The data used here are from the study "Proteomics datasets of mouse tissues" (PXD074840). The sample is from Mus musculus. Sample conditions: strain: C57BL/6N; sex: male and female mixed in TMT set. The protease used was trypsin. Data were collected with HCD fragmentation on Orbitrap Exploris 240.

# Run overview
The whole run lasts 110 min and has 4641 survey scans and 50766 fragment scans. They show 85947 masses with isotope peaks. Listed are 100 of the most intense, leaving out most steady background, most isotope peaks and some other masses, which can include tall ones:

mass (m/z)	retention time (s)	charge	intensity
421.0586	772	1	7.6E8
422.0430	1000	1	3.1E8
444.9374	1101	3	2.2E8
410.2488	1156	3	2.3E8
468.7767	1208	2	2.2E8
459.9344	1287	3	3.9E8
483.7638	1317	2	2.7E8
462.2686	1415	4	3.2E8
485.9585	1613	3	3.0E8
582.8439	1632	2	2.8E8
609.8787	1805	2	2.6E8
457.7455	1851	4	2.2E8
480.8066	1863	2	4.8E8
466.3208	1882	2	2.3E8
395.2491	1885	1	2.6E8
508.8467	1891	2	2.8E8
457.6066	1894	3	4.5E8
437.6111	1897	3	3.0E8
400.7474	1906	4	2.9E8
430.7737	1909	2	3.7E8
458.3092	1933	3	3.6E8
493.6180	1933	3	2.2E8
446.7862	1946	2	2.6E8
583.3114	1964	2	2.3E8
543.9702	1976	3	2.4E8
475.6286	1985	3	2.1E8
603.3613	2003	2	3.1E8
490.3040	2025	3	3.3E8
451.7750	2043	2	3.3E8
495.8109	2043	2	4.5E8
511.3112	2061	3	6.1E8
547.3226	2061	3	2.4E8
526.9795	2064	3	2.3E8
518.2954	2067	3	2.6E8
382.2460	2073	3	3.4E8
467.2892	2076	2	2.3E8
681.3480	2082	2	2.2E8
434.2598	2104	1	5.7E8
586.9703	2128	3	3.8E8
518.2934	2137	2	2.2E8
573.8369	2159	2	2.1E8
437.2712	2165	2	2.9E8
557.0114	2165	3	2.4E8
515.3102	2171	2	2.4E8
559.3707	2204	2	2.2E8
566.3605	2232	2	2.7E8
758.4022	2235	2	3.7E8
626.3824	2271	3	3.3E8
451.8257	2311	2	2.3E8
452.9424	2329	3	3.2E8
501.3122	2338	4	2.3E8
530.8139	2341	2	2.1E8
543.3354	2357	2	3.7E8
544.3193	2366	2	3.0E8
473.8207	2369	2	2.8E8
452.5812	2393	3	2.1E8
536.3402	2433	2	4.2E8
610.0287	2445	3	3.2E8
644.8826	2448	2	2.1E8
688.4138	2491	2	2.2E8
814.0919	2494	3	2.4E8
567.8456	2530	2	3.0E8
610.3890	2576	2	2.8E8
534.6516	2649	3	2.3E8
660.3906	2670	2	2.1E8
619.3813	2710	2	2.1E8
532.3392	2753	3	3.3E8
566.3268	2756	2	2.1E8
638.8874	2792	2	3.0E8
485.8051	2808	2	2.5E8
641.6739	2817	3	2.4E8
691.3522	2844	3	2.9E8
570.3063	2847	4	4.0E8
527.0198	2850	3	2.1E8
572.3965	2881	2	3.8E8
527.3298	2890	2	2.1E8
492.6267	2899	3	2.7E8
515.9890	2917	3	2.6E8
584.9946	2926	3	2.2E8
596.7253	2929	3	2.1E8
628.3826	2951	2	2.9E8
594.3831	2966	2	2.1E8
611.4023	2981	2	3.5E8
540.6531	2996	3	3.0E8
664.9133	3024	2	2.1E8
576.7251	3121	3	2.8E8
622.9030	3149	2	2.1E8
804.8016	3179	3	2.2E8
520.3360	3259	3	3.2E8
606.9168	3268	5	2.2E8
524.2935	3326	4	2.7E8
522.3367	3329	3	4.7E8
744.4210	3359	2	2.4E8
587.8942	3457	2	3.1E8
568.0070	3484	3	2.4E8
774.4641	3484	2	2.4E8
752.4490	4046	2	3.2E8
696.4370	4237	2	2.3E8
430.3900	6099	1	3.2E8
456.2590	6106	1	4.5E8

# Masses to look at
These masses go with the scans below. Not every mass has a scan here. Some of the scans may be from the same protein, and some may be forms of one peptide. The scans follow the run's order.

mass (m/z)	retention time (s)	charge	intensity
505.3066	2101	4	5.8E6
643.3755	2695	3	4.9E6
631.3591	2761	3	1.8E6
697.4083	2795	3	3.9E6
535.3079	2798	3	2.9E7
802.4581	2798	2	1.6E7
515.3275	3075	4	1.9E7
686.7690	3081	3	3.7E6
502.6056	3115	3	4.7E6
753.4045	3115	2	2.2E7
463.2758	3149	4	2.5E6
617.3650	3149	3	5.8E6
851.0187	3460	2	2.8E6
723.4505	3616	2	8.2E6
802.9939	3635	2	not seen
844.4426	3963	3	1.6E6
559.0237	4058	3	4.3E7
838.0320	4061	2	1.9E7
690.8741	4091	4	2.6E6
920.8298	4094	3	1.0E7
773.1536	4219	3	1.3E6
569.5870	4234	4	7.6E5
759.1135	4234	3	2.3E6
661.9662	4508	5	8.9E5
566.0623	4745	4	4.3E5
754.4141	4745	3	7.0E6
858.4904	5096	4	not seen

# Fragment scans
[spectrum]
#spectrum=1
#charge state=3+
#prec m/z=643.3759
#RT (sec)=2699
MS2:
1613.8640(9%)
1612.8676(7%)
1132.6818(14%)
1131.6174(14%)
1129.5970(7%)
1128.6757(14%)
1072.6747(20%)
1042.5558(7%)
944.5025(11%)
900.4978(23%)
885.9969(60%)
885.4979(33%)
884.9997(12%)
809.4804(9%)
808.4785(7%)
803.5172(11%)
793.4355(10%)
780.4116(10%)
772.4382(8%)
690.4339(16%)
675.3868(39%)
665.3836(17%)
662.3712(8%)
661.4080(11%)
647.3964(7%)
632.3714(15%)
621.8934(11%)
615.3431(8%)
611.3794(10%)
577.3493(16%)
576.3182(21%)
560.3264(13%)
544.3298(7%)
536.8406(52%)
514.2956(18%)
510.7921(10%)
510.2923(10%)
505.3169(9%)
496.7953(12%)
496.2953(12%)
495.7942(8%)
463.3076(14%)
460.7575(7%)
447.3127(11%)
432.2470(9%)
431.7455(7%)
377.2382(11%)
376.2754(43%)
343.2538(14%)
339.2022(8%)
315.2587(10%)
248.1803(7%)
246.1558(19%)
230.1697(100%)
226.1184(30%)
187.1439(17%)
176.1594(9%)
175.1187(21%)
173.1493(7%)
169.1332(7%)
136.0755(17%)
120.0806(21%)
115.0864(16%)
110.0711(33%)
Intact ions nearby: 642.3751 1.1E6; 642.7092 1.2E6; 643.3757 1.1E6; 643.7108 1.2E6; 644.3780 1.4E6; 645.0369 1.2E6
Peak annotations:
y1 +K[TMT6plex] 376.28
y2 +A 447.31
y4 +MS 665.38
y5 +D 780.41
y10^2 793.44
b1 +[TMT6plex]-I 343.25
b7^2 632.37
a1 315.26
Y immonium 136.08
tag ion 230.17
Peptide: [TMT6plex]-IGEK[TMT6plex]YVDMSAK[TMT6plex]
Reliability: good
Next best: [TMT6plex]-TSGTVPQPQLLNSK[TMT6plex] (speculative)
Protein: ATP synthase peripheral stalk subunit OSCP, mitochondrial (Atp5po, Q9DB20)

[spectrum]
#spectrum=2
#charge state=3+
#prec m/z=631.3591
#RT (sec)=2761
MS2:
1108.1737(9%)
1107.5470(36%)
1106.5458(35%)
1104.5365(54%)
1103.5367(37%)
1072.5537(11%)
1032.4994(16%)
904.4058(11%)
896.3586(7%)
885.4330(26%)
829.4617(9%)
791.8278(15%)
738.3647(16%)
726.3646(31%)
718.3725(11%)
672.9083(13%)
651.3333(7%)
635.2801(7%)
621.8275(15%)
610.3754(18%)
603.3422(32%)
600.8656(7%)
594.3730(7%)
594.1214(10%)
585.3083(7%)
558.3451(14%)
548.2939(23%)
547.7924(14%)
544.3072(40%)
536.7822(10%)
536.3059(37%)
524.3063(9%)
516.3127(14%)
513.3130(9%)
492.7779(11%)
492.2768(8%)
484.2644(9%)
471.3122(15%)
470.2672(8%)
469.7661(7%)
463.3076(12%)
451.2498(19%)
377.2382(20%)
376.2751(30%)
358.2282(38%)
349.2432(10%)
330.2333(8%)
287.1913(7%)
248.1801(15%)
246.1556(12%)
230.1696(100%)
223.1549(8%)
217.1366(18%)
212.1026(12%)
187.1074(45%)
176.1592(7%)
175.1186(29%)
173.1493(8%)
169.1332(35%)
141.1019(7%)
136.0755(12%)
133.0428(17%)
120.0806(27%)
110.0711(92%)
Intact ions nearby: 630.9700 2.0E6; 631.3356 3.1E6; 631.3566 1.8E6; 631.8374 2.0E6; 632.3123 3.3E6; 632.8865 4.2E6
Peak annotations:
y1 +K[TMT6plex] 376.28
y2 +S 463.31
y3 +F 610.38
b6^2 451.25
b8 +GN 1072.55
b8^2 536.78
b9^2 +P 585.31
y2-H2O^2 223.15
F immonium 120.08
tag ion 230.17
Peptide: [TMT6plex]-RAESLN[Deamidated]GNPLFSK[TMT6plex]
Reliability: fair
Next best: n/a
Protein: Ferrochelatase, mitochondrial (Fech, P22315), if the peptide is right

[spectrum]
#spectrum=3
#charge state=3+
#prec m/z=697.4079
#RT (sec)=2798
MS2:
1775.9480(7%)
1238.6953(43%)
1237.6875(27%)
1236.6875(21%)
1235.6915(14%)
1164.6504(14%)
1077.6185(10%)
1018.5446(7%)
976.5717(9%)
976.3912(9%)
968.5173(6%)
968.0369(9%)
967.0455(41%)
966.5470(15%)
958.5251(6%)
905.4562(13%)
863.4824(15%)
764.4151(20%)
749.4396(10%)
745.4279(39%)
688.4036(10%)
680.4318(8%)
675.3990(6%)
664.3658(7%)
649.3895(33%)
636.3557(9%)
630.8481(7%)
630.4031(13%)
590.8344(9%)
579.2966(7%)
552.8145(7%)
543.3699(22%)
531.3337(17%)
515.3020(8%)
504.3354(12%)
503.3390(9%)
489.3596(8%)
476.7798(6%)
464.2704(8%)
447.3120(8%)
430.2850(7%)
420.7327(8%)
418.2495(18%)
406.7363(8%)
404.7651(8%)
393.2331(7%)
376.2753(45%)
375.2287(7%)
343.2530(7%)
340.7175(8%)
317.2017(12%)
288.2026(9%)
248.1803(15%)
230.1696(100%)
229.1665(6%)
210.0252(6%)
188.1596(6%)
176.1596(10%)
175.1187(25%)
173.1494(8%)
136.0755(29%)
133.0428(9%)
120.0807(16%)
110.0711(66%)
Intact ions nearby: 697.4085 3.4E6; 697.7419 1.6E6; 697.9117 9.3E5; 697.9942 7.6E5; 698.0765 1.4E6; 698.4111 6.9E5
Peak annotations:
y1 +K[TMT6plex] 376.28
b1 +[TMT6plex]-Y 393.23
b2 +A 464.27
b4 +TA 636.36
b5 +L 749.44
Y immonium 136.08
tag ion 230.17
Peptide: [TMT6plex]-YATALYSAASK[TMT6plex]EK[TMT6plex]
Reliability: good
Next best: n/a
Protein: ATP synthase peripheral stalk subunit OSCP, mitochondrial (Atp5po, Q9DB20)

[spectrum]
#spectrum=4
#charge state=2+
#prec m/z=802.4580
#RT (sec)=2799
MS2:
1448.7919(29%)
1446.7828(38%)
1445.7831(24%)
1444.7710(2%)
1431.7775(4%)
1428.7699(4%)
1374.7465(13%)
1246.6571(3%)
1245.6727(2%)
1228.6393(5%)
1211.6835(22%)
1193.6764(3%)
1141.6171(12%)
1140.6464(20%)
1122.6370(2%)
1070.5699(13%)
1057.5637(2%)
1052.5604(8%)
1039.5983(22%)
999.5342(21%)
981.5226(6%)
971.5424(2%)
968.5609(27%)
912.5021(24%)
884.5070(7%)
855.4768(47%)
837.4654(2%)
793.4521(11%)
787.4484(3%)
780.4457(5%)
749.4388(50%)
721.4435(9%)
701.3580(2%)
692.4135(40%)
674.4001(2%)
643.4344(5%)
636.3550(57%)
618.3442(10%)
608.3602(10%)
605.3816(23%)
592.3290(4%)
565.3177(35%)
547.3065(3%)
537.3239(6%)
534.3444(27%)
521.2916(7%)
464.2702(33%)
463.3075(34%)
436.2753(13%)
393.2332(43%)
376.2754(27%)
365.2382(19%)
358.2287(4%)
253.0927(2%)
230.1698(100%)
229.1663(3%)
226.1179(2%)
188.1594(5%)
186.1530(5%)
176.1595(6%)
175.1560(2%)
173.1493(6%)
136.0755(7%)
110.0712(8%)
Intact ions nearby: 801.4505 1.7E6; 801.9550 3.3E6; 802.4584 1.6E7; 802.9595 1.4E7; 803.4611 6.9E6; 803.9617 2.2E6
Against scan 3, this peptide measures about 486.30 Da lighter. The peaks in common include that scan's b1, b2, b4, b5 and y1.
Peak annotations:
y1 +K[TMT6plex] 376.28
y2 +S 463.31
y3 +A 534.34
y4 +A 605.38
y5 +S 692.41
y6 +Y 855.48
y7 +L 968.56
y8 +A 1039.60
y9 +T 1140.65
y10 +A 1211.68
b1 +[TMT6plex]-Y 393.23
b2 +A 464.27
b3 +T 565.32
b4 +A 636.36
b5 +L 749.44
b6 +Y 912.50
b7 +S 999.53
b8 +A 1070.57
b9 +A 1141.62
b10 +S 1228.64
y5-H2O 674.40
y6-H2O 837.47
y9-H2O 1122.64
y10-H2O 1193.68
b3-H2O 547.31
b4-H2O 618.34
b7-H2O 981.52
b8-H2O 1052.56
a1 365.24
a2 436.28
a3 537.32
a4 608.36
a5 721.44
a6 884.51
a7 971.54
p-H2O^2 793.45
Y immonium 136.08
tag ion 230.17
Peptide: [TMT6plex]-YATALYSAASK[TMT6plex]
Reliability: firm
Next best: n/a
Protein: ATP synthase peripheral stalk subunit OSCP, mitochondrial (Atp5po, Q9DB20)

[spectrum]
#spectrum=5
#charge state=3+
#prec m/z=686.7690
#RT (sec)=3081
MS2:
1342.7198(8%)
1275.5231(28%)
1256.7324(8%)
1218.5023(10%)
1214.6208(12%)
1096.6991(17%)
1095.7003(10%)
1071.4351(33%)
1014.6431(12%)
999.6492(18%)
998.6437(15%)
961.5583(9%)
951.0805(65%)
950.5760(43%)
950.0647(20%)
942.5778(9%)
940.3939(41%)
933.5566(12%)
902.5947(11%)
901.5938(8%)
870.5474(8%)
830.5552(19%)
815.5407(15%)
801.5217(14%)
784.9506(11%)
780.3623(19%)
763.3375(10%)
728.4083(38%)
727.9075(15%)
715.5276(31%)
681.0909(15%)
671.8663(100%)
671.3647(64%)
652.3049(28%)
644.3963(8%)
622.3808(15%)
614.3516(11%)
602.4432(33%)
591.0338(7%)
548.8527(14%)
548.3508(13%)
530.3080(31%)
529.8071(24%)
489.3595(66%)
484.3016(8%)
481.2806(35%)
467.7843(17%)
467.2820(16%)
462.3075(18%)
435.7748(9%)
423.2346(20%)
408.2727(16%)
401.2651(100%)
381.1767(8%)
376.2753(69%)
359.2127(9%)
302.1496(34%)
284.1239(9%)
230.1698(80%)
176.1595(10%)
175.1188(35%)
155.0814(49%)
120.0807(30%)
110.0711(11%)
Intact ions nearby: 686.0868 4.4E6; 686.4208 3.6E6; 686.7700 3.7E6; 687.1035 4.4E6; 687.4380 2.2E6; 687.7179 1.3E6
Peak annotations:
y1 +R 175.12
y8^2 622.38
b3 +[TMT6plex]-K[TMT6plex]LD 815.54
b3^2 408.27
p-NH3^3 681.09
tag ion 230.17
Peptide: [TMT6plex]-K[TMT6plex]LDQVEK[TMT6plex]ELLR
Reliability: tentative
Next best: n/a
Protein: ATP synthase peripheral stalk subunit OSCP, mitochondrial (Atp5po, Q9DB20), if the peptide is right
Looks chimeric with: [TMT6plex]-VK[TMT6plex]DC[Carbamidomethyl]PPADLIIK[TMT6plex], charge 3, m/z 686.09; its peaks: y1 376.28, y2 489.36, y3 602.44, y4 715.53, b3 801.52, y5 830.56, y6 901.59, b4 961.56, y7 998.64, y8 1095.70

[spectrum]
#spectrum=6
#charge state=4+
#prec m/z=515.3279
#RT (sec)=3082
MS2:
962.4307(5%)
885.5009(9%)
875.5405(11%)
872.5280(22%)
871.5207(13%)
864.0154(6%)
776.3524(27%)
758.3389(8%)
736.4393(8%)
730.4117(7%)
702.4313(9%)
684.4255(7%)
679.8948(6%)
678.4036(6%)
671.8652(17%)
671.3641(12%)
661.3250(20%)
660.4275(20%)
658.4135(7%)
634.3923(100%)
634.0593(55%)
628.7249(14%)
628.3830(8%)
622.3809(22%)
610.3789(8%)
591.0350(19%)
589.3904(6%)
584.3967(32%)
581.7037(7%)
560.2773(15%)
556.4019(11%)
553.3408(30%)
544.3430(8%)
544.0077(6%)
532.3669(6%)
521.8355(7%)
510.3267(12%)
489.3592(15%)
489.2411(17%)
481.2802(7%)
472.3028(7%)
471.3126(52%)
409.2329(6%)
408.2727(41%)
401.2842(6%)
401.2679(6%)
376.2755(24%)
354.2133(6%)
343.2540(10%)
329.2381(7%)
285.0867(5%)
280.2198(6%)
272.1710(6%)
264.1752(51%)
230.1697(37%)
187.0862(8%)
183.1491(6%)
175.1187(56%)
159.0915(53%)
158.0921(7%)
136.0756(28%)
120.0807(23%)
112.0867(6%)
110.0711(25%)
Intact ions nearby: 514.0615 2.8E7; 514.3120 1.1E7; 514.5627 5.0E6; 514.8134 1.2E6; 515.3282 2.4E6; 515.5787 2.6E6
Peak annotations:
y1 +R 175.12
y3 +LL 401.28
y8^2 622.38
y9^2 +D 679.89
y10^2 +L 736.44
b3^2 +[TMT6plex]-K[TMT6plex]LD 408.27
b4^2 +Q 472.30
b5^2 +V 521.84
b7^3 +EK[TMT6plex] 510.33
b8^3 +E 553.34
b9^3 +L 591.04
b10^3 +L 628.72
y1-NH3 158.09
R-NH3 immonium 112.09
tag ion 230.17
Peptide: [TMT6plex]-K[TMT6plex]LDQVEK[TMT6plex]ELLR
Reliability: firm
Next best: n/a
Protein: ATP synthase peripheral stalk subunit OSCP, mitochondrial (Atp5po, Q9DB20)
Looks chimeric with: [TMT6plex]-LQIWDTAGQER, charge 3, m/z 515.95; its peaks: b2 471.31, y4 489.24, y5 560.28, b3 584.40, y6 661.33, y7 776.35, b5 885.50, y8 962.43

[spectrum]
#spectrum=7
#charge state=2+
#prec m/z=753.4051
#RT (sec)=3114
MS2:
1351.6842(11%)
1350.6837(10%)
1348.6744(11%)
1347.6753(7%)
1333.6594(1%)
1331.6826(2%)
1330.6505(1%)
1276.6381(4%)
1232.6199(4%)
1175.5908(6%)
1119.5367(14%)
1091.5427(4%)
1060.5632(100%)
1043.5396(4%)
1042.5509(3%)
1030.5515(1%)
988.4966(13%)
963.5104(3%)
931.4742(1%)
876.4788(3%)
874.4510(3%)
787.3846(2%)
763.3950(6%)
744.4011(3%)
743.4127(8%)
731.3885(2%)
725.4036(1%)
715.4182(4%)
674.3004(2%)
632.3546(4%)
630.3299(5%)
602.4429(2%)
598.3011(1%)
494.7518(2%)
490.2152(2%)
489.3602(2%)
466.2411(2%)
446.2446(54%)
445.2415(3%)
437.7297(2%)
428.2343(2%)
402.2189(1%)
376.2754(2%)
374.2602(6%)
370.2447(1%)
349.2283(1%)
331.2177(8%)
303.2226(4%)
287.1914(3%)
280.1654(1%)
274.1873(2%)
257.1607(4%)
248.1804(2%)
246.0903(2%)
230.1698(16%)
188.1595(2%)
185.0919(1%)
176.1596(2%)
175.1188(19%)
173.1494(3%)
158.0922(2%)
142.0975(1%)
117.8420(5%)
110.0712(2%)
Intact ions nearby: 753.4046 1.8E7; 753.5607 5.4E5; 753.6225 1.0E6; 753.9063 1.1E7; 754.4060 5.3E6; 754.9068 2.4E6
Peak annotations:
y1 +R 175.12
y2 +V 274.19
y6 632.35
y7 +M 763.40
y8 +I 876.48
y9 +S 963.51
y10 +P 1060.56
y11 +D 1175.59
b1 +[TMT6plex]-T 331.22
b2 +D 446.24
b4 +PS 630.33
b5 +I 743.41
b6 +M 874.45
b7 +G 931.47
b8 +G 988.50
b9 +M 1119.54
b10 +I 1232.62
b11 +V 1331.68
y1-NH3 158.09
y2-NH3 257.16
y3-NH3 370.24
y10-H2O 1042.55
y10-NH3 1043.54
b2-H2O 428.23
b5-H2O 725.40
a1 303.22
a5 715.42
a9 1091.54
p-H2O^2 744.40
internal PS 185.09
internal MGG 246.09
tag ion 230.17
Peptide: [TMT6plex]-TDPSIMGGMIVR
Reliability: firm
Next best: n/a
Protein: ATP synthase peripheral stalk subunit OSCP, mitochondrial (Atp5po, Q9DB20)

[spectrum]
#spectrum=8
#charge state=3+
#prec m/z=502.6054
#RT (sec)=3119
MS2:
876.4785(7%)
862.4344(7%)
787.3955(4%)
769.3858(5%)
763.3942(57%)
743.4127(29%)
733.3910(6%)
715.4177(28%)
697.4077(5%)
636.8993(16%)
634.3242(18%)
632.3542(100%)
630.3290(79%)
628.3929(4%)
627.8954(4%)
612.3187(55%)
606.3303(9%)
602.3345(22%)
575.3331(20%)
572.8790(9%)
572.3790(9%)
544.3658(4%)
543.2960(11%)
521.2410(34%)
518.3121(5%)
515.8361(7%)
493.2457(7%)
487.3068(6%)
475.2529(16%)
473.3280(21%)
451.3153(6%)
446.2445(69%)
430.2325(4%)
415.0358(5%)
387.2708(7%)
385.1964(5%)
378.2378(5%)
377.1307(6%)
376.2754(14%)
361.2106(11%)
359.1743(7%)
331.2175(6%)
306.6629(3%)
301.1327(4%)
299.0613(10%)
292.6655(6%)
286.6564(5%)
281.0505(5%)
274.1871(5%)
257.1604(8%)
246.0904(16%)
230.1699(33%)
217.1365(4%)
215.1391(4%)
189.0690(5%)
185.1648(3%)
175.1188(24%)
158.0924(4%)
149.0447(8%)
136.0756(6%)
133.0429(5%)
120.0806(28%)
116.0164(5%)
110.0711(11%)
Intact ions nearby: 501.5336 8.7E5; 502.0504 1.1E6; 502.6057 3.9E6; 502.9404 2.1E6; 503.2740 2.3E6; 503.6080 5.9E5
Same neutral mass as scan 7, in a different charge state and at about the same time. The peaks in common include scan 7's b2, b4, b5, y1, y2, y6, y7 and y8.
Peak annotations:
y1 +R 175.12
y2 +V 274.19
y3 +I 387.27
y4 +M 518.31
y5 +G 575.33
y6 +G 632.35
y7 +M 763.39
y8 +I 876.48
b1 +[TMT6plex]-T 331.22
b2 +D 446.24
b3 +P 543.30
b4 +S 630.33
b5 +I 743.41
y1-NH3 158.09
y2-NH3 257.16
y8-NH3^2 430.23
b4-H2O 612.32
a4 602.33
a5 715.42
internal MG 189.07
internal MGG 246.09
internal IMGG 359.17
internal MGGM 377.13
tag ion 230.17
Peptide: [TMT6plex]-TDPSIMGGMIVR
Reliability: firm
Next best: n/a
Protein: ATP synthase peripheral stalk subunit OSCP, mitochondrial (Atp5po, Q9DB20)

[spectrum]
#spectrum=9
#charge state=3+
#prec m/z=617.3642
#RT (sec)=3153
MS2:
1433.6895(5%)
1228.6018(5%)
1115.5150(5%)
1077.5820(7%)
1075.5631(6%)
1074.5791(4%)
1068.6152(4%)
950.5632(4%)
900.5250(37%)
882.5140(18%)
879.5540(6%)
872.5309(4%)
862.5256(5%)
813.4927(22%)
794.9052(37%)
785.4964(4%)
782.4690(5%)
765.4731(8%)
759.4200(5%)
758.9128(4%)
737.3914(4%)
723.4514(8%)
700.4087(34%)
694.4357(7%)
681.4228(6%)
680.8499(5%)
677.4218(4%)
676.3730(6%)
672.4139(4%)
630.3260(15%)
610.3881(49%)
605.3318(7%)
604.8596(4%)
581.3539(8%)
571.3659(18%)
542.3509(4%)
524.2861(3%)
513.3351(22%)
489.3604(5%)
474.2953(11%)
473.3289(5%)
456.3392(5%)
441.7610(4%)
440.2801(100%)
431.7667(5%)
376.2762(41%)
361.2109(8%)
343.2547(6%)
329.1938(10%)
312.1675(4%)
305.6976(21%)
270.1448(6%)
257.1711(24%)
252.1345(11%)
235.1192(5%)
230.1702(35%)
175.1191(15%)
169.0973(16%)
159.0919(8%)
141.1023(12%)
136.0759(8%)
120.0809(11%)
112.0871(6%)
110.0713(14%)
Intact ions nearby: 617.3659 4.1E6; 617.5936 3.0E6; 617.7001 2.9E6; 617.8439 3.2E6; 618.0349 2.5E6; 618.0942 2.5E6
Peak annotations:
y1 +K[TMT6plex] 376.28
y2 +H 513.34
y2^2 257.17
y3 +P 610.39
y3^2 305.70
y4 +A 681.42
y5 +T 782.47
y7 +PA 950.56
b1 +[TMT6plex]-L 343.25
b2 +L 456.34
b3 +D 571.37
b4 +E 700.41
b5 +L 813.49
b6 +S 900.53
b8 +PA 1068.62
b6-H2O 882.51
a4 672.41
a5 785.50
a6 872.53
internal PA-CO 141.10
internal PA 169.10
internal PH 235.12
internal PAT-H2O 252.13
internal PAT 270.14
H immonium 110.07
tag ion 230.17
Peptide: [TMT6plex]-LLDELSPATAPHK[TMT6plex]
Reliability: firm
Next best: n/a
Protein: Ferrochelatase, mitochondrial (Fech, P22315)

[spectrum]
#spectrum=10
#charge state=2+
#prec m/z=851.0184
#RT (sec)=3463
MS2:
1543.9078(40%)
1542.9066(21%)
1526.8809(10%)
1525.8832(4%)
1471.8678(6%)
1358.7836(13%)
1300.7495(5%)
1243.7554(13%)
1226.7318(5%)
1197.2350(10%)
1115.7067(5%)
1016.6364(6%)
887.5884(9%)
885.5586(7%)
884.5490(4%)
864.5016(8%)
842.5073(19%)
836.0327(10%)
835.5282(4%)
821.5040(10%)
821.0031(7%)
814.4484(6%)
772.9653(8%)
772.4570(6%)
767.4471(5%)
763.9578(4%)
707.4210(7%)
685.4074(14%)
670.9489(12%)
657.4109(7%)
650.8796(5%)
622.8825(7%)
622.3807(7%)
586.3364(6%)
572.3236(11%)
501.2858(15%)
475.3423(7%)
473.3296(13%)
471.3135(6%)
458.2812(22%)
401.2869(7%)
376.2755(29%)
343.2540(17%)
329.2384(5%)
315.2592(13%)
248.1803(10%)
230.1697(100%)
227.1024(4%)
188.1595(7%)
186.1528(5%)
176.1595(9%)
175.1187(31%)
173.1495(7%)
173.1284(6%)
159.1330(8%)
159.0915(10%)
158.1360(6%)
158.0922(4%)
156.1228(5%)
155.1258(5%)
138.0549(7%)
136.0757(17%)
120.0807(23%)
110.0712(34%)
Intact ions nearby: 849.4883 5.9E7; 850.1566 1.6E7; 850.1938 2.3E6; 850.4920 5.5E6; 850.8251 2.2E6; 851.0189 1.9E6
Relative to scan 6, the neutral mass is about 357.26 Da lighter. Recurring here: that scan's y1, y3 and y8^2.
Peak annotations:
y1 +R 175.12
y3 +LL 401.29
y5 +K[TMT6plex]E 887.59
y6 +E 1016.64
y7 +V 1115.71
y8 +Q 1243.76
y8^2 622.38
y9 +D 1358.78
b1 +[TMT6plex]-L 343.25
b2 +D 458.28
b3 +Q 586.34
b4 +V 685.41
b5 +E 814.45
b7 +K[TMT6plex]E 1300.75
b7^2 650.88
b8^2 +L 707.42
b9^2 +L 763.96
y1-NH3 158.09
y8-NH3 1226.73
a1 315.26
a4 657.41
p-NH3^2 842.51
tag ion 230.17
y8^2 13C 622.88
Peptide: [TMT6plex]-LDQVEK[TMT6plex]ELLR
Reliability: firm
Next best: n/a
Protein: ATP synthase peripheral stalk subunit OSCP, mitochondrial (Atp5po, Q9DB20)

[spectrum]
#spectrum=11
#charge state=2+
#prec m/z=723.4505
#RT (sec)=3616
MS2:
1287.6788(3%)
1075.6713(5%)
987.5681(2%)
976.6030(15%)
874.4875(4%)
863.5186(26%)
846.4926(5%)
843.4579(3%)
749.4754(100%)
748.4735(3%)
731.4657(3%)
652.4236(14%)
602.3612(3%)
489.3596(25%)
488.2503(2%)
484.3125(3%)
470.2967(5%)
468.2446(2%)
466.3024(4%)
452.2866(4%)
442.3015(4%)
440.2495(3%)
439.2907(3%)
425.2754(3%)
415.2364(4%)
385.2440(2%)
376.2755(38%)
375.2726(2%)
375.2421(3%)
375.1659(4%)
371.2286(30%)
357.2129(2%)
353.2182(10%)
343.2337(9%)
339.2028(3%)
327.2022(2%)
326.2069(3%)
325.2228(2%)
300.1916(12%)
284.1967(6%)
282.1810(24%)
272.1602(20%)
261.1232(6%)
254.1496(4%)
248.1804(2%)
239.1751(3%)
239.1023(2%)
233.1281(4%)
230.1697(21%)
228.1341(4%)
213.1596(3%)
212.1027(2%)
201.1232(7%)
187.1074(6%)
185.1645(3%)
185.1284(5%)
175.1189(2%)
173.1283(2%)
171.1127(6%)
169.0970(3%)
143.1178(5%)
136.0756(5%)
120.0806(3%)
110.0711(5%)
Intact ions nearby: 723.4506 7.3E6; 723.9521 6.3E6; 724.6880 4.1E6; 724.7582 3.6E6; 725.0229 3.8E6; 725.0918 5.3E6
Peak annotations:
y1 +K[TMT6plex] 376.28
y2 +I 489.36
y3 +Y 652.42
y4 +P 749.48
y5 +N 863.52
y6 +L 976.60
y7 +V 1075.67
b2 +VS 187.11
b3 +L 300.19
b4 +A 371.23
b5 +V 470.30
y4-H2O 731.47
y5-NH3 846.49
b2-H2O 169.10
b3-H2O 282.18
b4-H2O 353.22
b5-H2O 452.29
a4 343.23
a5 442.30
internal AV-CO 143.12
internal AV 171.11
internal SL-CO 173.13
internal LA 185.13
internal VL-CO 185.16
internal SL 201.12
internal NP 212.10
internal VL 213.16
internal LN 228.13
internal PY-CO 233.13
internal SLA-H2O 254.15
internal PY 261.12
internal SLA 272.16
internal LAV 284.20
internal VLN 327.20
internal NPY 375.17
internal LNPY 488.25
Y immonium 136.08
tag ion 230.17
Peptide: VSLAVLNPYIK[TMT6plex]
Reliability: firm
Next best: n/a
Protein: ATP synthase peripheral stalk subunit OSCP, mitochondrial (Atp5po, Q9DB20)

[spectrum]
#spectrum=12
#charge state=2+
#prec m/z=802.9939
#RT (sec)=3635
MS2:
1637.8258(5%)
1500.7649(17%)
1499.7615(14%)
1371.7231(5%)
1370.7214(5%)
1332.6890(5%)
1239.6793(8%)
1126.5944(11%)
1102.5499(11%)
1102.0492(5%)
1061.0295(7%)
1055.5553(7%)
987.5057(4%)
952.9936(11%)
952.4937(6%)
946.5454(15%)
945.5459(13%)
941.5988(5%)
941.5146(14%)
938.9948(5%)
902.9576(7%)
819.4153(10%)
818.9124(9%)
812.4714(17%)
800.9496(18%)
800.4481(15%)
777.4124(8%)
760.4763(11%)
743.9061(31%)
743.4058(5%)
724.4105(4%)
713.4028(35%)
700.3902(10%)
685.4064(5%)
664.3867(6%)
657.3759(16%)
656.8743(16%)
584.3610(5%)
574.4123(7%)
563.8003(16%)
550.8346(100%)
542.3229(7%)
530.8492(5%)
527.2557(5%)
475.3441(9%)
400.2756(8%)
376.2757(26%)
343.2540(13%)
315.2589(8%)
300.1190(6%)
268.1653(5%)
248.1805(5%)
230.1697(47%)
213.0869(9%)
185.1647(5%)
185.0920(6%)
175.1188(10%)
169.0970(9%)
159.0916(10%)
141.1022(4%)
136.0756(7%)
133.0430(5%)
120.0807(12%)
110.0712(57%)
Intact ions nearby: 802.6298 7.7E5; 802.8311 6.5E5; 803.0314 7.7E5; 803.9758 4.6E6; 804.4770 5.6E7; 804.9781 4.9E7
Peak annotations:
y1 +K[TMT6plex] 376.28
y6 941.60
b4 664.39
F immonium 120.08
tag ion 230.17
Peptide: [TMT6plex]-SFLSPNQILK[TMT6plex]
Reliability: tentative
Next best: [TMT6plex]-LGGPAVSPLPVRGR (speculative)
Protein: ATP synthase peripheral stalk subunit OSCP, mitochondrial (Atp5po, Q9DB20), if the peptide is right

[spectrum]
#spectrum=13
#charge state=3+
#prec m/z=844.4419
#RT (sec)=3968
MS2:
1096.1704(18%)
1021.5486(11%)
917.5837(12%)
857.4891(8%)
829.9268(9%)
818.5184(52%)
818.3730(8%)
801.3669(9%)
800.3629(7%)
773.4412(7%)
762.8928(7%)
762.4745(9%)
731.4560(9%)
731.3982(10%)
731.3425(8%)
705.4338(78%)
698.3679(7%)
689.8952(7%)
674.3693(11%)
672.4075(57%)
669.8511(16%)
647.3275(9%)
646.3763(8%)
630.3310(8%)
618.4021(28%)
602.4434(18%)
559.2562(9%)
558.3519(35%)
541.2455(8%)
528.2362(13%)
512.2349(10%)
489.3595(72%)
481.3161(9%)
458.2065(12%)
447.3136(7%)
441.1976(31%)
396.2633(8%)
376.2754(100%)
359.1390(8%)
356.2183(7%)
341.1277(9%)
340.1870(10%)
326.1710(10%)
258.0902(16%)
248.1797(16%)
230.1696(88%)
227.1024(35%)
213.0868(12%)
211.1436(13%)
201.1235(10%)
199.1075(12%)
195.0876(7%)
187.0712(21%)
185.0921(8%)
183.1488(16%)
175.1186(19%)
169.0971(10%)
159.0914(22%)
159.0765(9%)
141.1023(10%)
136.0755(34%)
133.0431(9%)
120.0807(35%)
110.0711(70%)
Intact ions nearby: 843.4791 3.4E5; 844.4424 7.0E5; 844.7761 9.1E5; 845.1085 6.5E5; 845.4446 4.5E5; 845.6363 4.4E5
Peak annotations:
y1 +K[TMT6plex] 376.28
y2 +L 489.36
y3 +E 618.40
y4 +S 705.43
y5 +L 818.52
y6 +V 917.58
b2 +GE 187.07
a2 159.08
internal EVP 326.17
internal PC[Carbamidomethyl]T-H2O 341.13
internal PC[Carbamidomethyl]T 359.14
internal PLDD 441.20
internal VPC[Carbamidomethyl]T 458.21
internal PLDDA 512.23
internal PC[Carbamidomethyl]TVT 559.26
C(cam) immonium 133.04
tag ion 230.17
Peptide: GEVPC[Carbamidomethyl]TVTTASPLDDAVLSELK[TMT6plex]
Reliability: good
Next best: n/a
Protein: ATP synthase peripheral stalk subunit OSCP, mitochondrial (Atp5po, Q9DB20)

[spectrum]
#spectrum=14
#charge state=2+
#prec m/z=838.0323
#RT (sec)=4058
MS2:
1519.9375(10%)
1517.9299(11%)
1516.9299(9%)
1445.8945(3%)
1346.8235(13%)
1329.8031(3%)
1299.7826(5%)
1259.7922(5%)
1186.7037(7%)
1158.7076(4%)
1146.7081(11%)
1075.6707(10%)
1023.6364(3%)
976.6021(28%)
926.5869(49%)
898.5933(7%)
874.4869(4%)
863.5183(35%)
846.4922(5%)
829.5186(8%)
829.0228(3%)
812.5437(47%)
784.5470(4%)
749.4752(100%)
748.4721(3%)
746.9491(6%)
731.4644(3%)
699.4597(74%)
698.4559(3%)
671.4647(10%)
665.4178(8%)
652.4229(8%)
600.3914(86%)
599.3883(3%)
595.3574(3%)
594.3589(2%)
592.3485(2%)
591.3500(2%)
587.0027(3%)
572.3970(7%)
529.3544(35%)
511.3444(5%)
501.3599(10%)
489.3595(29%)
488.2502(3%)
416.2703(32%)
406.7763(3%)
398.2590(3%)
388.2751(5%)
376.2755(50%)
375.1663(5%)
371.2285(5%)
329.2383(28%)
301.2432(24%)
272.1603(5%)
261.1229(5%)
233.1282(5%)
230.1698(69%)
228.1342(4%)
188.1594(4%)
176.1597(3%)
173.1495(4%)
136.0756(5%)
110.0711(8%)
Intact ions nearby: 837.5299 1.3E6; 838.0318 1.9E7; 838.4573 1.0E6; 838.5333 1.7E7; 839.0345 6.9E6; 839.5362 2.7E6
Compared with scan 11, this peptide measures about 229.16 Da heavier. The peaks in common include scan 11's y1, y2, y3, y4, y5, y6 and y7. Moved by the same mass: scan 11's b2 to 416.27, b3 to 529.35, b4 to 600.39, b5 to 699.46.
Peak annotations:
y1 +K[TMT6plex] 376.28
y2 +I 489.36
y3 +Y 652.42
y4 +P 749.48
y5 +N 863.52
y6 +L 976.60
y7 +V 1075.67
y8 +A 1146.71
y9 +L 1259.79
y10 +S 1346.82
b1 +[TMT6plex]-V 329.24
b2 +S 416.27
b3 +L 529.35
b4 +A 600.39
b5 +V 699.46
b6 +L 812.54
b7 +N 926.59
b8 +P 1023.64
b9 +Y 1186.70
b10 +I 1299.78
y4-H2O 731.46
y5-NH3 846.49
y10-NH3 1329.80
b2-H2O 398.26
b3-H2O 511.34
a1 301.24
a2 388.28
a3 501.36
a4 572.40
a5 671.46
a6 784.55
a7 898.59
a9 1158.71
p-H2O^2 829.02
p-NH3^2 829.52
internal LN 228.13
internal PY-CO 233.13
internal PY 261.12
internal SLA 272.16
internal SLAV 371.23
internal NPY 375.17
internal LNPY 488.25
Y immonium 136.08
tag ion 230.17
Peptide: [TMT6plex]-VSLAVLNPYIK[TMT6plex]
Reliability: firm
Next best: n/a
Protein: ATP synthase peripheral stalk subunit OSCP, mitochondrial (Atp5po, Q9DB20)

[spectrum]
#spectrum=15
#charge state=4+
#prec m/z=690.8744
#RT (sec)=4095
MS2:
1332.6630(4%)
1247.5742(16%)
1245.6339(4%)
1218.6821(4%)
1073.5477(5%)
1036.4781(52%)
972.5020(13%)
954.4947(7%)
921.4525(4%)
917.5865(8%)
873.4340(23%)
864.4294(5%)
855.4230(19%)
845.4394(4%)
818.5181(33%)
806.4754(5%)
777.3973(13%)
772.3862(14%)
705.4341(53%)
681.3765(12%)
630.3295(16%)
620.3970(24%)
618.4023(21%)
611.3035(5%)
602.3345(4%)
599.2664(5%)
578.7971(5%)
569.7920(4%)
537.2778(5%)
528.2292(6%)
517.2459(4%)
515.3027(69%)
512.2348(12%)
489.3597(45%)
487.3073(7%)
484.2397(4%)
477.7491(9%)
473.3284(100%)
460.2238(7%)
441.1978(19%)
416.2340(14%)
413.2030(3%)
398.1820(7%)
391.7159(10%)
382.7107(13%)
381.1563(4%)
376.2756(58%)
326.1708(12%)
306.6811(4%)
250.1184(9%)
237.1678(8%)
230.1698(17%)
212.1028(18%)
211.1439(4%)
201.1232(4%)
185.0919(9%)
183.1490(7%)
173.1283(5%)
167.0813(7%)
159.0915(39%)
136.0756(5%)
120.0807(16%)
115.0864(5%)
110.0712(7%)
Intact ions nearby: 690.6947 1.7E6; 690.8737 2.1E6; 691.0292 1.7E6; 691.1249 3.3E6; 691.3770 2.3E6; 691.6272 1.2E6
Compared with scan 13, this peptide measures about 229.16 Da heavier. Shared peaks include that scan's y1, y2, y3, y4, y5 and y6. Moved by the same mass: scan 13's b2 to 416.23.
Peak annotations:
y1 +K[TMT6plex] 376.28
y2 +L 489.36
y3 +E 618.40
y4 +S 705.43
y5 +L 818.52
y6 +V 917.59
y9 +DDA 1218.68
b2 +[TMT6plex]-GE 416.23
b3 +V 515.30
b5 +PC[Carbamidomethyl] 772.39
b6 +T 873.43
b7 +V 972.50
b8 +T 1073.55
b10 +TA 1245.63
b11 +S 1332.66
b6-H2O 855.42
b7-H2O 954.49
a3 487.31
a6 845.44
internal SP-H2O 167.08
internal TV-CO 173.13
internal PL-CO 183.15
internal SP 185.09
internal TV 201.12
internal PL 211.14
internal EVP 326.17
internal SPLD 413.20
internal PLDD 441.20
internal PLDDA 512.23
internal PLDDAV 611.30
tag ion 230.17
Peptide: [TMT6plex]-GEVPC[Carbamidomethyl]TVTTASPLDDAVLSELK[TMT6plex]
Reliability: firm
Next best: n/a
Protein: ATP synthase peripheral stalk subunit OSCP, mitochondrial (Atp5po, Q9DB20)

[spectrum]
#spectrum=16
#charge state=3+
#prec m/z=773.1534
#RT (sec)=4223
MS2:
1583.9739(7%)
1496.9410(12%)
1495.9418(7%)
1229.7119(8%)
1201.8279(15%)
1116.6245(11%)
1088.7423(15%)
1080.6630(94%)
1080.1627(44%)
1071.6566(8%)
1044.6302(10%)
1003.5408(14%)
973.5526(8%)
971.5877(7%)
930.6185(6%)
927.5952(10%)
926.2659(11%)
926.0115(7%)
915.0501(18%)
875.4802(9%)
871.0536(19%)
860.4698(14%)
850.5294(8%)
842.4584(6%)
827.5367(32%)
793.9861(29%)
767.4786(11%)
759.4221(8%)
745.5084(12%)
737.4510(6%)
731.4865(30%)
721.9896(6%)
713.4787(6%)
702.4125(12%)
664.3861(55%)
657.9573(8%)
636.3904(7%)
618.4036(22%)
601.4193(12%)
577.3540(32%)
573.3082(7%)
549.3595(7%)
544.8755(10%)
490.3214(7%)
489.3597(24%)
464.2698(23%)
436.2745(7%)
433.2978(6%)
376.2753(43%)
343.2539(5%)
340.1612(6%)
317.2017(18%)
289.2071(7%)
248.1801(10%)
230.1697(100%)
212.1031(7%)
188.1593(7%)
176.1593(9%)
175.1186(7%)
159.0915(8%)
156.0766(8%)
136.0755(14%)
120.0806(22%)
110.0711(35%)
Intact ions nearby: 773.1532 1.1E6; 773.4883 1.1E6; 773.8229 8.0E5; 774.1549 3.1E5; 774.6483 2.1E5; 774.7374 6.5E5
Peak annotations:
y1 +K[TMT6plex] 376.28
y2 +I 489.36
y3 +E 618.40
y4 +L 731.49
y5 +K[TMT6plex] 1088.74
y5^2 544.88
y6 +L 1201.83
y6^2 601.42
y7^2 +I 657.96
y8^2 +Q 721.99
y10^2 +PN 827.54
y11^2 +S 871.05
y12^2 +L 927.60
b1 +[TMT6plex]-S 317.20
b2 +F 464.27
b3 +L 577.35
b4 +S 664.39
b6 +PN 875.48
b7 +Q 1003.54
b8 +I 1116.62
b9 +L 1229.71
b10^2 +K[TMT6plex] 793.99
b11^2 +L 850.53
b12^2 +E 915.05
b13^2 +I 971.59
y4-H2O 713.48
a1 289.21
a2 436.27
a3 549.36
a4 636.39
p-NH3^3 767.48
internal PN 212.10
internal PNQ 340.16
F immonium 120.08
tag ion 230.17
Peptide: [TMT6plex]-SFLSPNQILK[TMT6plex]LEIK[TMT6plex]
Reliability: firm
Next best: n/a
Protein: ATP synthase peripheral stalk subunit OSCP, mitochondrial (Atp5po, Q9DB20)

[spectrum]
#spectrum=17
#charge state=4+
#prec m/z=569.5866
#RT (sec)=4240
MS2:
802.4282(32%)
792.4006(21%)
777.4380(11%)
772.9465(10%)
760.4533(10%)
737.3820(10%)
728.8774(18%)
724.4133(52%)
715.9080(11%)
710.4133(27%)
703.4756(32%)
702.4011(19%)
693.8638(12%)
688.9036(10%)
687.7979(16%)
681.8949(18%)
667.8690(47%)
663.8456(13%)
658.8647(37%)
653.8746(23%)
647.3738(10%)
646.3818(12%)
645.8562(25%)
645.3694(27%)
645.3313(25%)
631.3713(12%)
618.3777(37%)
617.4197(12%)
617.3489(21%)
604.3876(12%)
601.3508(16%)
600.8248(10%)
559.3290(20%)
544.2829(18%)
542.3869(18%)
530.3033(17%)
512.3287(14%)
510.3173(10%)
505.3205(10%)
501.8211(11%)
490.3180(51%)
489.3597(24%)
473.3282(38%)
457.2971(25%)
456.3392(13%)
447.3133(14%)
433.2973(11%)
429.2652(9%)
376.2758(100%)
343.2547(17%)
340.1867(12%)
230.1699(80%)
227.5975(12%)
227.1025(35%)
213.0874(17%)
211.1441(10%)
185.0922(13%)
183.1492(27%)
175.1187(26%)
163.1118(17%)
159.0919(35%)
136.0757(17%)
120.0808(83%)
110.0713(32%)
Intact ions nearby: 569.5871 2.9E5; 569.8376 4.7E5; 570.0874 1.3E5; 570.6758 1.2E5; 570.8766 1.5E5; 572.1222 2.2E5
Peak annotations:
y1 +K[TMT6plex] 376.28
y3 +QN 618.38
b1 +[TMT6plex]-L 343.25
b2 +F 490.32
b8^2 617.35
b9^2 +T 667.87
b10^2 +L 724.41
b11^2 +P 772.95
y3-NH3 601.35
b9-H2O^2 658.86
b10-NH3^2 715.91
F immonium 120.08
tag ion 230.17
Peptide: [TMT6plex]-LFLDRDLMTLPIQNK[TMT6plex]
Reliability: firm
Next best: n/a
Protein: Ferrochelatase, mitochondrial (Fech, P22315)

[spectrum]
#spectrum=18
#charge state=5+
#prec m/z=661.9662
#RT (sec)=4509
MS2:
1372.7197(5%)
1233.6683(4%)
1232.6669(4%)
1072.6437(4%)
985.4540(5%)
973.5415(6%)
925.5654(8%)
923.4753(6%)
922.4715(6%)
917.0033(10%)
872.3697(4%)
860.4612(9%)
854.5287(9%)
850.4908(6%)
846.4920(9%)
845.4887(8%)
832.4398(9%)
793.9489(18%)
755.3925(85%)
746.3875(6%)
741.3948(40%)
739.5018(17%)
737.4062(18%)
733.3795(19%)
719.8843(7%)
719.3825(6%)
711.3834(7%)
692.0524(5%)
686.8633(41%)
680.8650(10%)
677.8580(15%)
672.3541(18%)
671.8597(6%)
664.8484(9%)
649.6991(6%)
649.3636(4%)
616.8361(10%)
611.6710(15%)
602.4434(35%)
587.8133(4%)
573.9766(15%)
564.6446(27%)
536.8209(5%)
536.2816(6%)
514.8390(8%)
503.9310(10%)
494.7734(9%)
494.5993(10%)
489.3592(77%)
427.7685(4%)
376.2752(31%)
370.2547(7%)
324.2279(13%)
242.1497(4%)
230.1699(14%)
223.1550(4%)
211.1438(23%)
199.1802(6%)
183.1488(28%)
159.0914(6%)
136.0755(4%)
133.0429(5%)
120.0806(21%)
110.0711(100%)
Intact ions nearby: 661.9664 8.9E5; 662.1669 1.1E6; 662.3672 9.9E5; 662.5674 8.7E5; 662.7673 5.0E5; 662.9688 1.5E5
Peak annotations:
y1 +K[TMT6plex] 376.28
y2 +L 489.36
y3 +I 602.44
y4 +H 739.50
y4^2 370.25
y5 +D 854.53
y5^2 427.77
y6 +A 925.57
y7 +F 1072.64
y7^2 536.82
y8 +C[Carbamidomethyl] 1232.67
y8^2 616.84
y9^2 +Q 680.87
y10^2 +I 737.41
y11^2 +L 793.95
y12^2 +L 850.49
b5 832.44
b6^2 +R 494.77
b7^2 +W 587.81
b9 +PT 1372.72
b9^2 686.86
b10^2 +H 755.39
b10^3 503.93
b11^3 +P 536.28
b12^2 +L 860.46
b12^3 573.98
b13^2 +L 917.00
b13^3 611.67
b14^2 +I 973.54
b14^3 649.36
b15^3 +Q 692.05
y9-H2O^2 671.86
y9-NH3^2 672.35
b9-H2O^2 677.86
b10-H2O^2 746.39
internal PL-CO 183.15
internal PL 211.14
internal IQ 242.15
internal PLL 324.23
H immonium 110.07
F immonium 120.08
C(cam) immonium 133.04
W immonium 159.09
tag ion 230.17
b14^3 13C 649.70
y8 13C 1233.67
Peptide: [TMT6plex]-WSTIDRWPTHPLLIQC[Carbamidomethyl]FADHILK[TMT6plex]
Reliability: firm
Next best: n/a
Protein: Ferrochelatase, mitochondrial (Fech, P22315)

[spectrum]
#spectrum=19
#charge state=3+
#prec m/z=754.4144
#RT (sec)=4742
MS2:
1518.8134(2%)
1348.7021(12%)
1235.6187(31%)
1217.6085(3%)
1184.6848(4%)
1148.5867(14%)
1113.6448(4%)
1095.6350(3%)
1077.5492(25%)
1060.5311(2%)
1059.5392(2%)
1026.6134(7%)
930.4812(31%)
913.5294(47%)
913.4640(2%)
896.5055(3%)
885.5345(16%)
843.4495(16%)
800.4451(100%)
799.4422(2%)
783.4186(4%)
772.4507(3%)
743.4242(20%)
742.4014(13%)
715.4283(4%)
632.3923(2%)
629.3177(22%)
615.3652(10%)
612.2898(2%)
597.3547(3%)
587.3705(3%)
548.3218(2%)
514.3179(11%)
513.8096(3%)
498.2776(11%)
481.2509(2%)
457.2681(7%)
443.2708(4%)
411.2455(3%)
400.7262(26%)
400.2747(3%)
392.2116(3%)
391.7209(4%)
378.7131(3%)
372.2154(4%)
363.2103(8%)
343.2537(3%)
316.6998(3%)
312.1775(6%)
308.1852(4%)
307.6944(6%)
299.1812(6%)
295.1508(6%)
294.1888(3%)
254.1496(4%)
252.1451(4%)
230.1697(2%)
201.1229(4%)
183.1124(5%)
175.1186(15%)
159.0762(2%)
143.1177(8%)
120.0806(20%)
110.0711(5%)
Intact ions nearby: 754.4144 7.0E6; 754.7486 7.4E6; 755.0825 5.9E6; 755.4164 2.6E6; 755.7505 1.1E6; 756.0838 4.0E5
Peak annotations:
y1 +R 175.12
y2 +H 312.18
y3 +V 411.25
y4 +S 498.28
y5 +M 629.32
y6 +I 742.40
y7 +T 843.45
y8 +S 930.48
y9 +F 1077.55
y10 +A 1148.59
y11 +S 1235.62
y12 +I 1348.70
y14 +GI 1518.81
b1 +[TMT6plex]-L 343.25
b2 +G 400.27
b3 +N 514.32
b4 +T 615.37
b5 +Q 743.42
b6 +G 800.45
b7 +I 913.53
b8 +I 1026.61
b9 +S 1113.64
b10 +A 1184.68
y2-NH3 295.15
y4-NH3 481.25
y5-NH3 612.29
y9-H2O 1059.54
y9-NH3 1060.53
y11-H2O 1217.61
b4-H2O 597.35
b6-NH3 783.42
b7-NH3 896.51
b9-H2O 1095.64
a4 587.37
a5 715.43
a6 772.45
a7 885.53
internal SA 159.08
internal IS-H2O 183.11
internal IS 201.12
H immonium 110.07
F immonium 120.08
tag ion 230.17
Peptide: [TMT6plex]-LGNTQGIISAFSTIMSVHR
Reliability: firm
Next best: n/a
Protein: ATP synthase peripheral stalk subunit OSCP, mitochondrial (Atp5po, Q9DB20)

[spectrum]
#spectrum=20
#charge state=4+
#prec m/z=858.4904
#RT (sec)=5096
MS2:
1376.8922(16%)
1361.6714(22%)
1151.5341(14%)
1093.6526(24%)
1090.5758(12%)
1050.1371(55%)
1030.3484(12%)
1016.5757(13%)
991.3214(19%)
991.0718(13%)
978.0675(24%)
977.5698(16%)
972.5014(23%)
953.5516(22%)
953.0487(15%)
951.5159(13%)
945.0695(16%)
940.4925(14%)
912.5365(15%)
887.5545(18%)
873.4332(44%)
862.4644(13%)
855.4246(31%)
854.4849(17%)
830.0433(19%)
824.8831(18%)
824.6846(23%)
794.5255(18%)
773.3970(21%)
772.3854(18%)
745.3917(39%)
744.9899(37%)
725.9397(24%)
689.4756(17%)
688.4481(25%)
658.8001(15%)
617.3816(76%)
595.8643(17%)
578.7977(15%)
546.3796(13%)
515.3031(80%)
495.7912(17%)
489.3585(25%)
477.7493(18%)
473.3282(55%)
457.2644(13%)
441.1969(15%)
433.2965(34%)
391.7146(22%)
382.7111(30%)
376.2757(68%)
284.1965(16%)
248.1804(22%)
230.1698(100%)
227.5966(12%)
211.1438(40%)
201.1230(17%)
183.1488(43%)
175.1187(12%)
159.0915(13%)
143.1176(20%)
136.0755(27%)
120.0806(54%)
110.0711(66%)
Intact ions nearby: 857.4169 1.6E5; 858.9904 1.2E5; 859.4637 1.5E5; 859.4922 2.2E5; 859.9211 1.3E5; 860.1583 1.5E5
Relative to scan 15, the neutral mass is about 670.46 Da heavier. Recurring here: that scan's b3, b5, b6, b7, y1 and y2.
Peak annotations:
y1 +K[TMT6plex] 376.28
y2 +L 489.36
y4 +TV 689.48
y8^2 688.45
y9^2 +L 744.99
y10^2 +V 794.53
y11^2 +A 830.04
y12^2 +D 887.55
y13^2 +D 945.07
y15^2 +PL 1050.14
y16^2 +S 1093.65
b3 +[TMT6plex]-GEV 515.30
b5 +PC[Carbamidomethyl] 772.39
b6 +T 873.43
b7 +V 972.50
b6-H2O 855.42
internal AVL 284.20
internal PLDD 441.20
tag ion 230.17
Peptide: [TMT6plex]-GEVPC[Carbamidomethyl]TVTTASPLDDAVLSELK[TMT6plex]TVLK[TMT6plex]
Reliability: firm
Next best: n/a
Protein: ATP synthase peripheral stalk subunit OSCP, mitochondrial (Atp5po, Q9DB20)

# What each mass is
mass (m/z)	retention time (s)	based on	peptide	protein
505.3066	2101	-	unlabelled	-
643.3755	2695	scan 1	[TMT6plex]-IGEK[TMT6plex]YVDMSAK[TMT6plex]	Atp5po
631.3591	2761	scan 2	[TMT6plex]-RAESLN[Deamidated]GNPLFSK[TMT6plex] (uncertain)	Fech, if the peptide is right
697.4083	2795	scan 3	[TMT6plex]-YATALYSAASK[TMT6plex]EK[TMT6plex]	Atp5po
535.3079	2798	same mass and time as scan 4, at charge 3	[TMT6plex]-YATALYSAASK[TMT6plex]	Atp5po
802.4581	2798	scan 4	[TMT6plex]-YATALYSAASK[TMT6plex]	Atp5po
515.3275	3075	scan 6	[TMT6plex]-K[TMT6plex]LDQVEK[TMT6plex]ELLR	Atp5po
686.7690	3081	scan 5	[TMT6plex]-K[TMT6plex]LDQVEK[TMT6plex]ELLR (uncertain)	Atp5po, if the peptide is right
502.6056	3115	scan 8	[TMT6plex]-TDPSIMGGMIVR	Atp5po
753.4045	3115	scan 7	[TMT6plex]-TDPSIMGGMIVR	Atp5po
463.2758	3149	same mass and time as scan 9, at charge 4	[TMT6plex]-LLDELSPATAPHK[TMT6plex]	Fech
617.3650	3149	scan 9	[TMT6plex]-LLDELSPATAPHK[TMT6plex]	Fech
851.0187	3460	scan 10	[TMT6plex]-LDQVEK[TMT6plex]ELLR	Atp5po
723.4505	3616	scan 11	VSLAVLNPYIK[TMT6plex]	Atp5po
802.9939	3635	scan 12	[TMT6plex]-SFLSPNQILK[TMT6plex] (uncertain)	Atp5po, if the peptide is right
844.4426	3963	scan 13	GEVPC[Carbamidomethyl]TVTTASPLDDAVLSELK[TMT6plex]	Atp5po
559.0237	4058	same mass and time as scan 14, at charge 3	[TMT6plex]-VSLAVLNPYIK[TMT6plex]	Atp5po
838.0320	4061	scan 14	[TMT6plex]-VSLAVLNPYIK[TMT6plex]	Atp5po
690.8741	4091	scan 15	[TMT6plex]-GEVPC[Carbamidomethyl]TVTTASPLDDAVLSELK[TMT6plex]	Atp5po
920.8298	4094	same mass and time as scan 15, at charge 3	[TMT6plex]-GEVPC[Carbamidomethyl]TVTTASPLDDAVLSELK[TMT6plex]	Atp5po
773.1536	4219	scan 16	[TMT6plex]-SFLSPNQILK[TMT6plex]LEIK[TMT6plex]	Atp5po
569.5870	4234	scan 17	[TMT6plex]-LFLDRDLMTLPIQNK[TMT6plex]	Fech
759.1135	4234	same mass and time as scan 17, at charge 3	[TMT6plex]-LFLDRDLMTLPIQNK[TMT6plex]	Fech
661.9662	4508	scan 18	[TMT6plex]-WSTIDRWPTHPLLIQC[Carbamidomethyl]FADHILK[TMT6plex]	Fech
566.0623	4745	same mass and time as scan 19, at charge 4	[TMT6plex]-LGNTQGIISAFSTIMSVHR	Atp5po
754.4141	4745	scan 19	[TMT6plex]-LGNTQGIISAFSTIMSVHR	Atp5po
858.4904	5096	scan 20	[TMT6plex]-GEVPC[Carbamidomethyl]TVTTASPLDDAVLSELK[TMT6plex]TVLK[TMT6plex]	Atp5po

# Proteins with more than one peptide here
- Scans 1, 3, 4, 6, 7, 8, 10, 11, 13, 14, 15, 16, 19 and 20: 11 peptides of ATP synthase peripheral stalk subunit OSCP, mitochondrial (Atp5po, Q9DB20). These scans cover residues 41-64, 74-84 and 118-199 of its 213 residues. Scans 5 and 12 may belong here too.
- Scans 9, 17 and 18: 3 peptides of Ferrochelatase, mitochondrial (Fech, P22315). These scans cover residues 91-105, 145-157 and 220-242 of its 422 residues. Scan 2 may belong here too.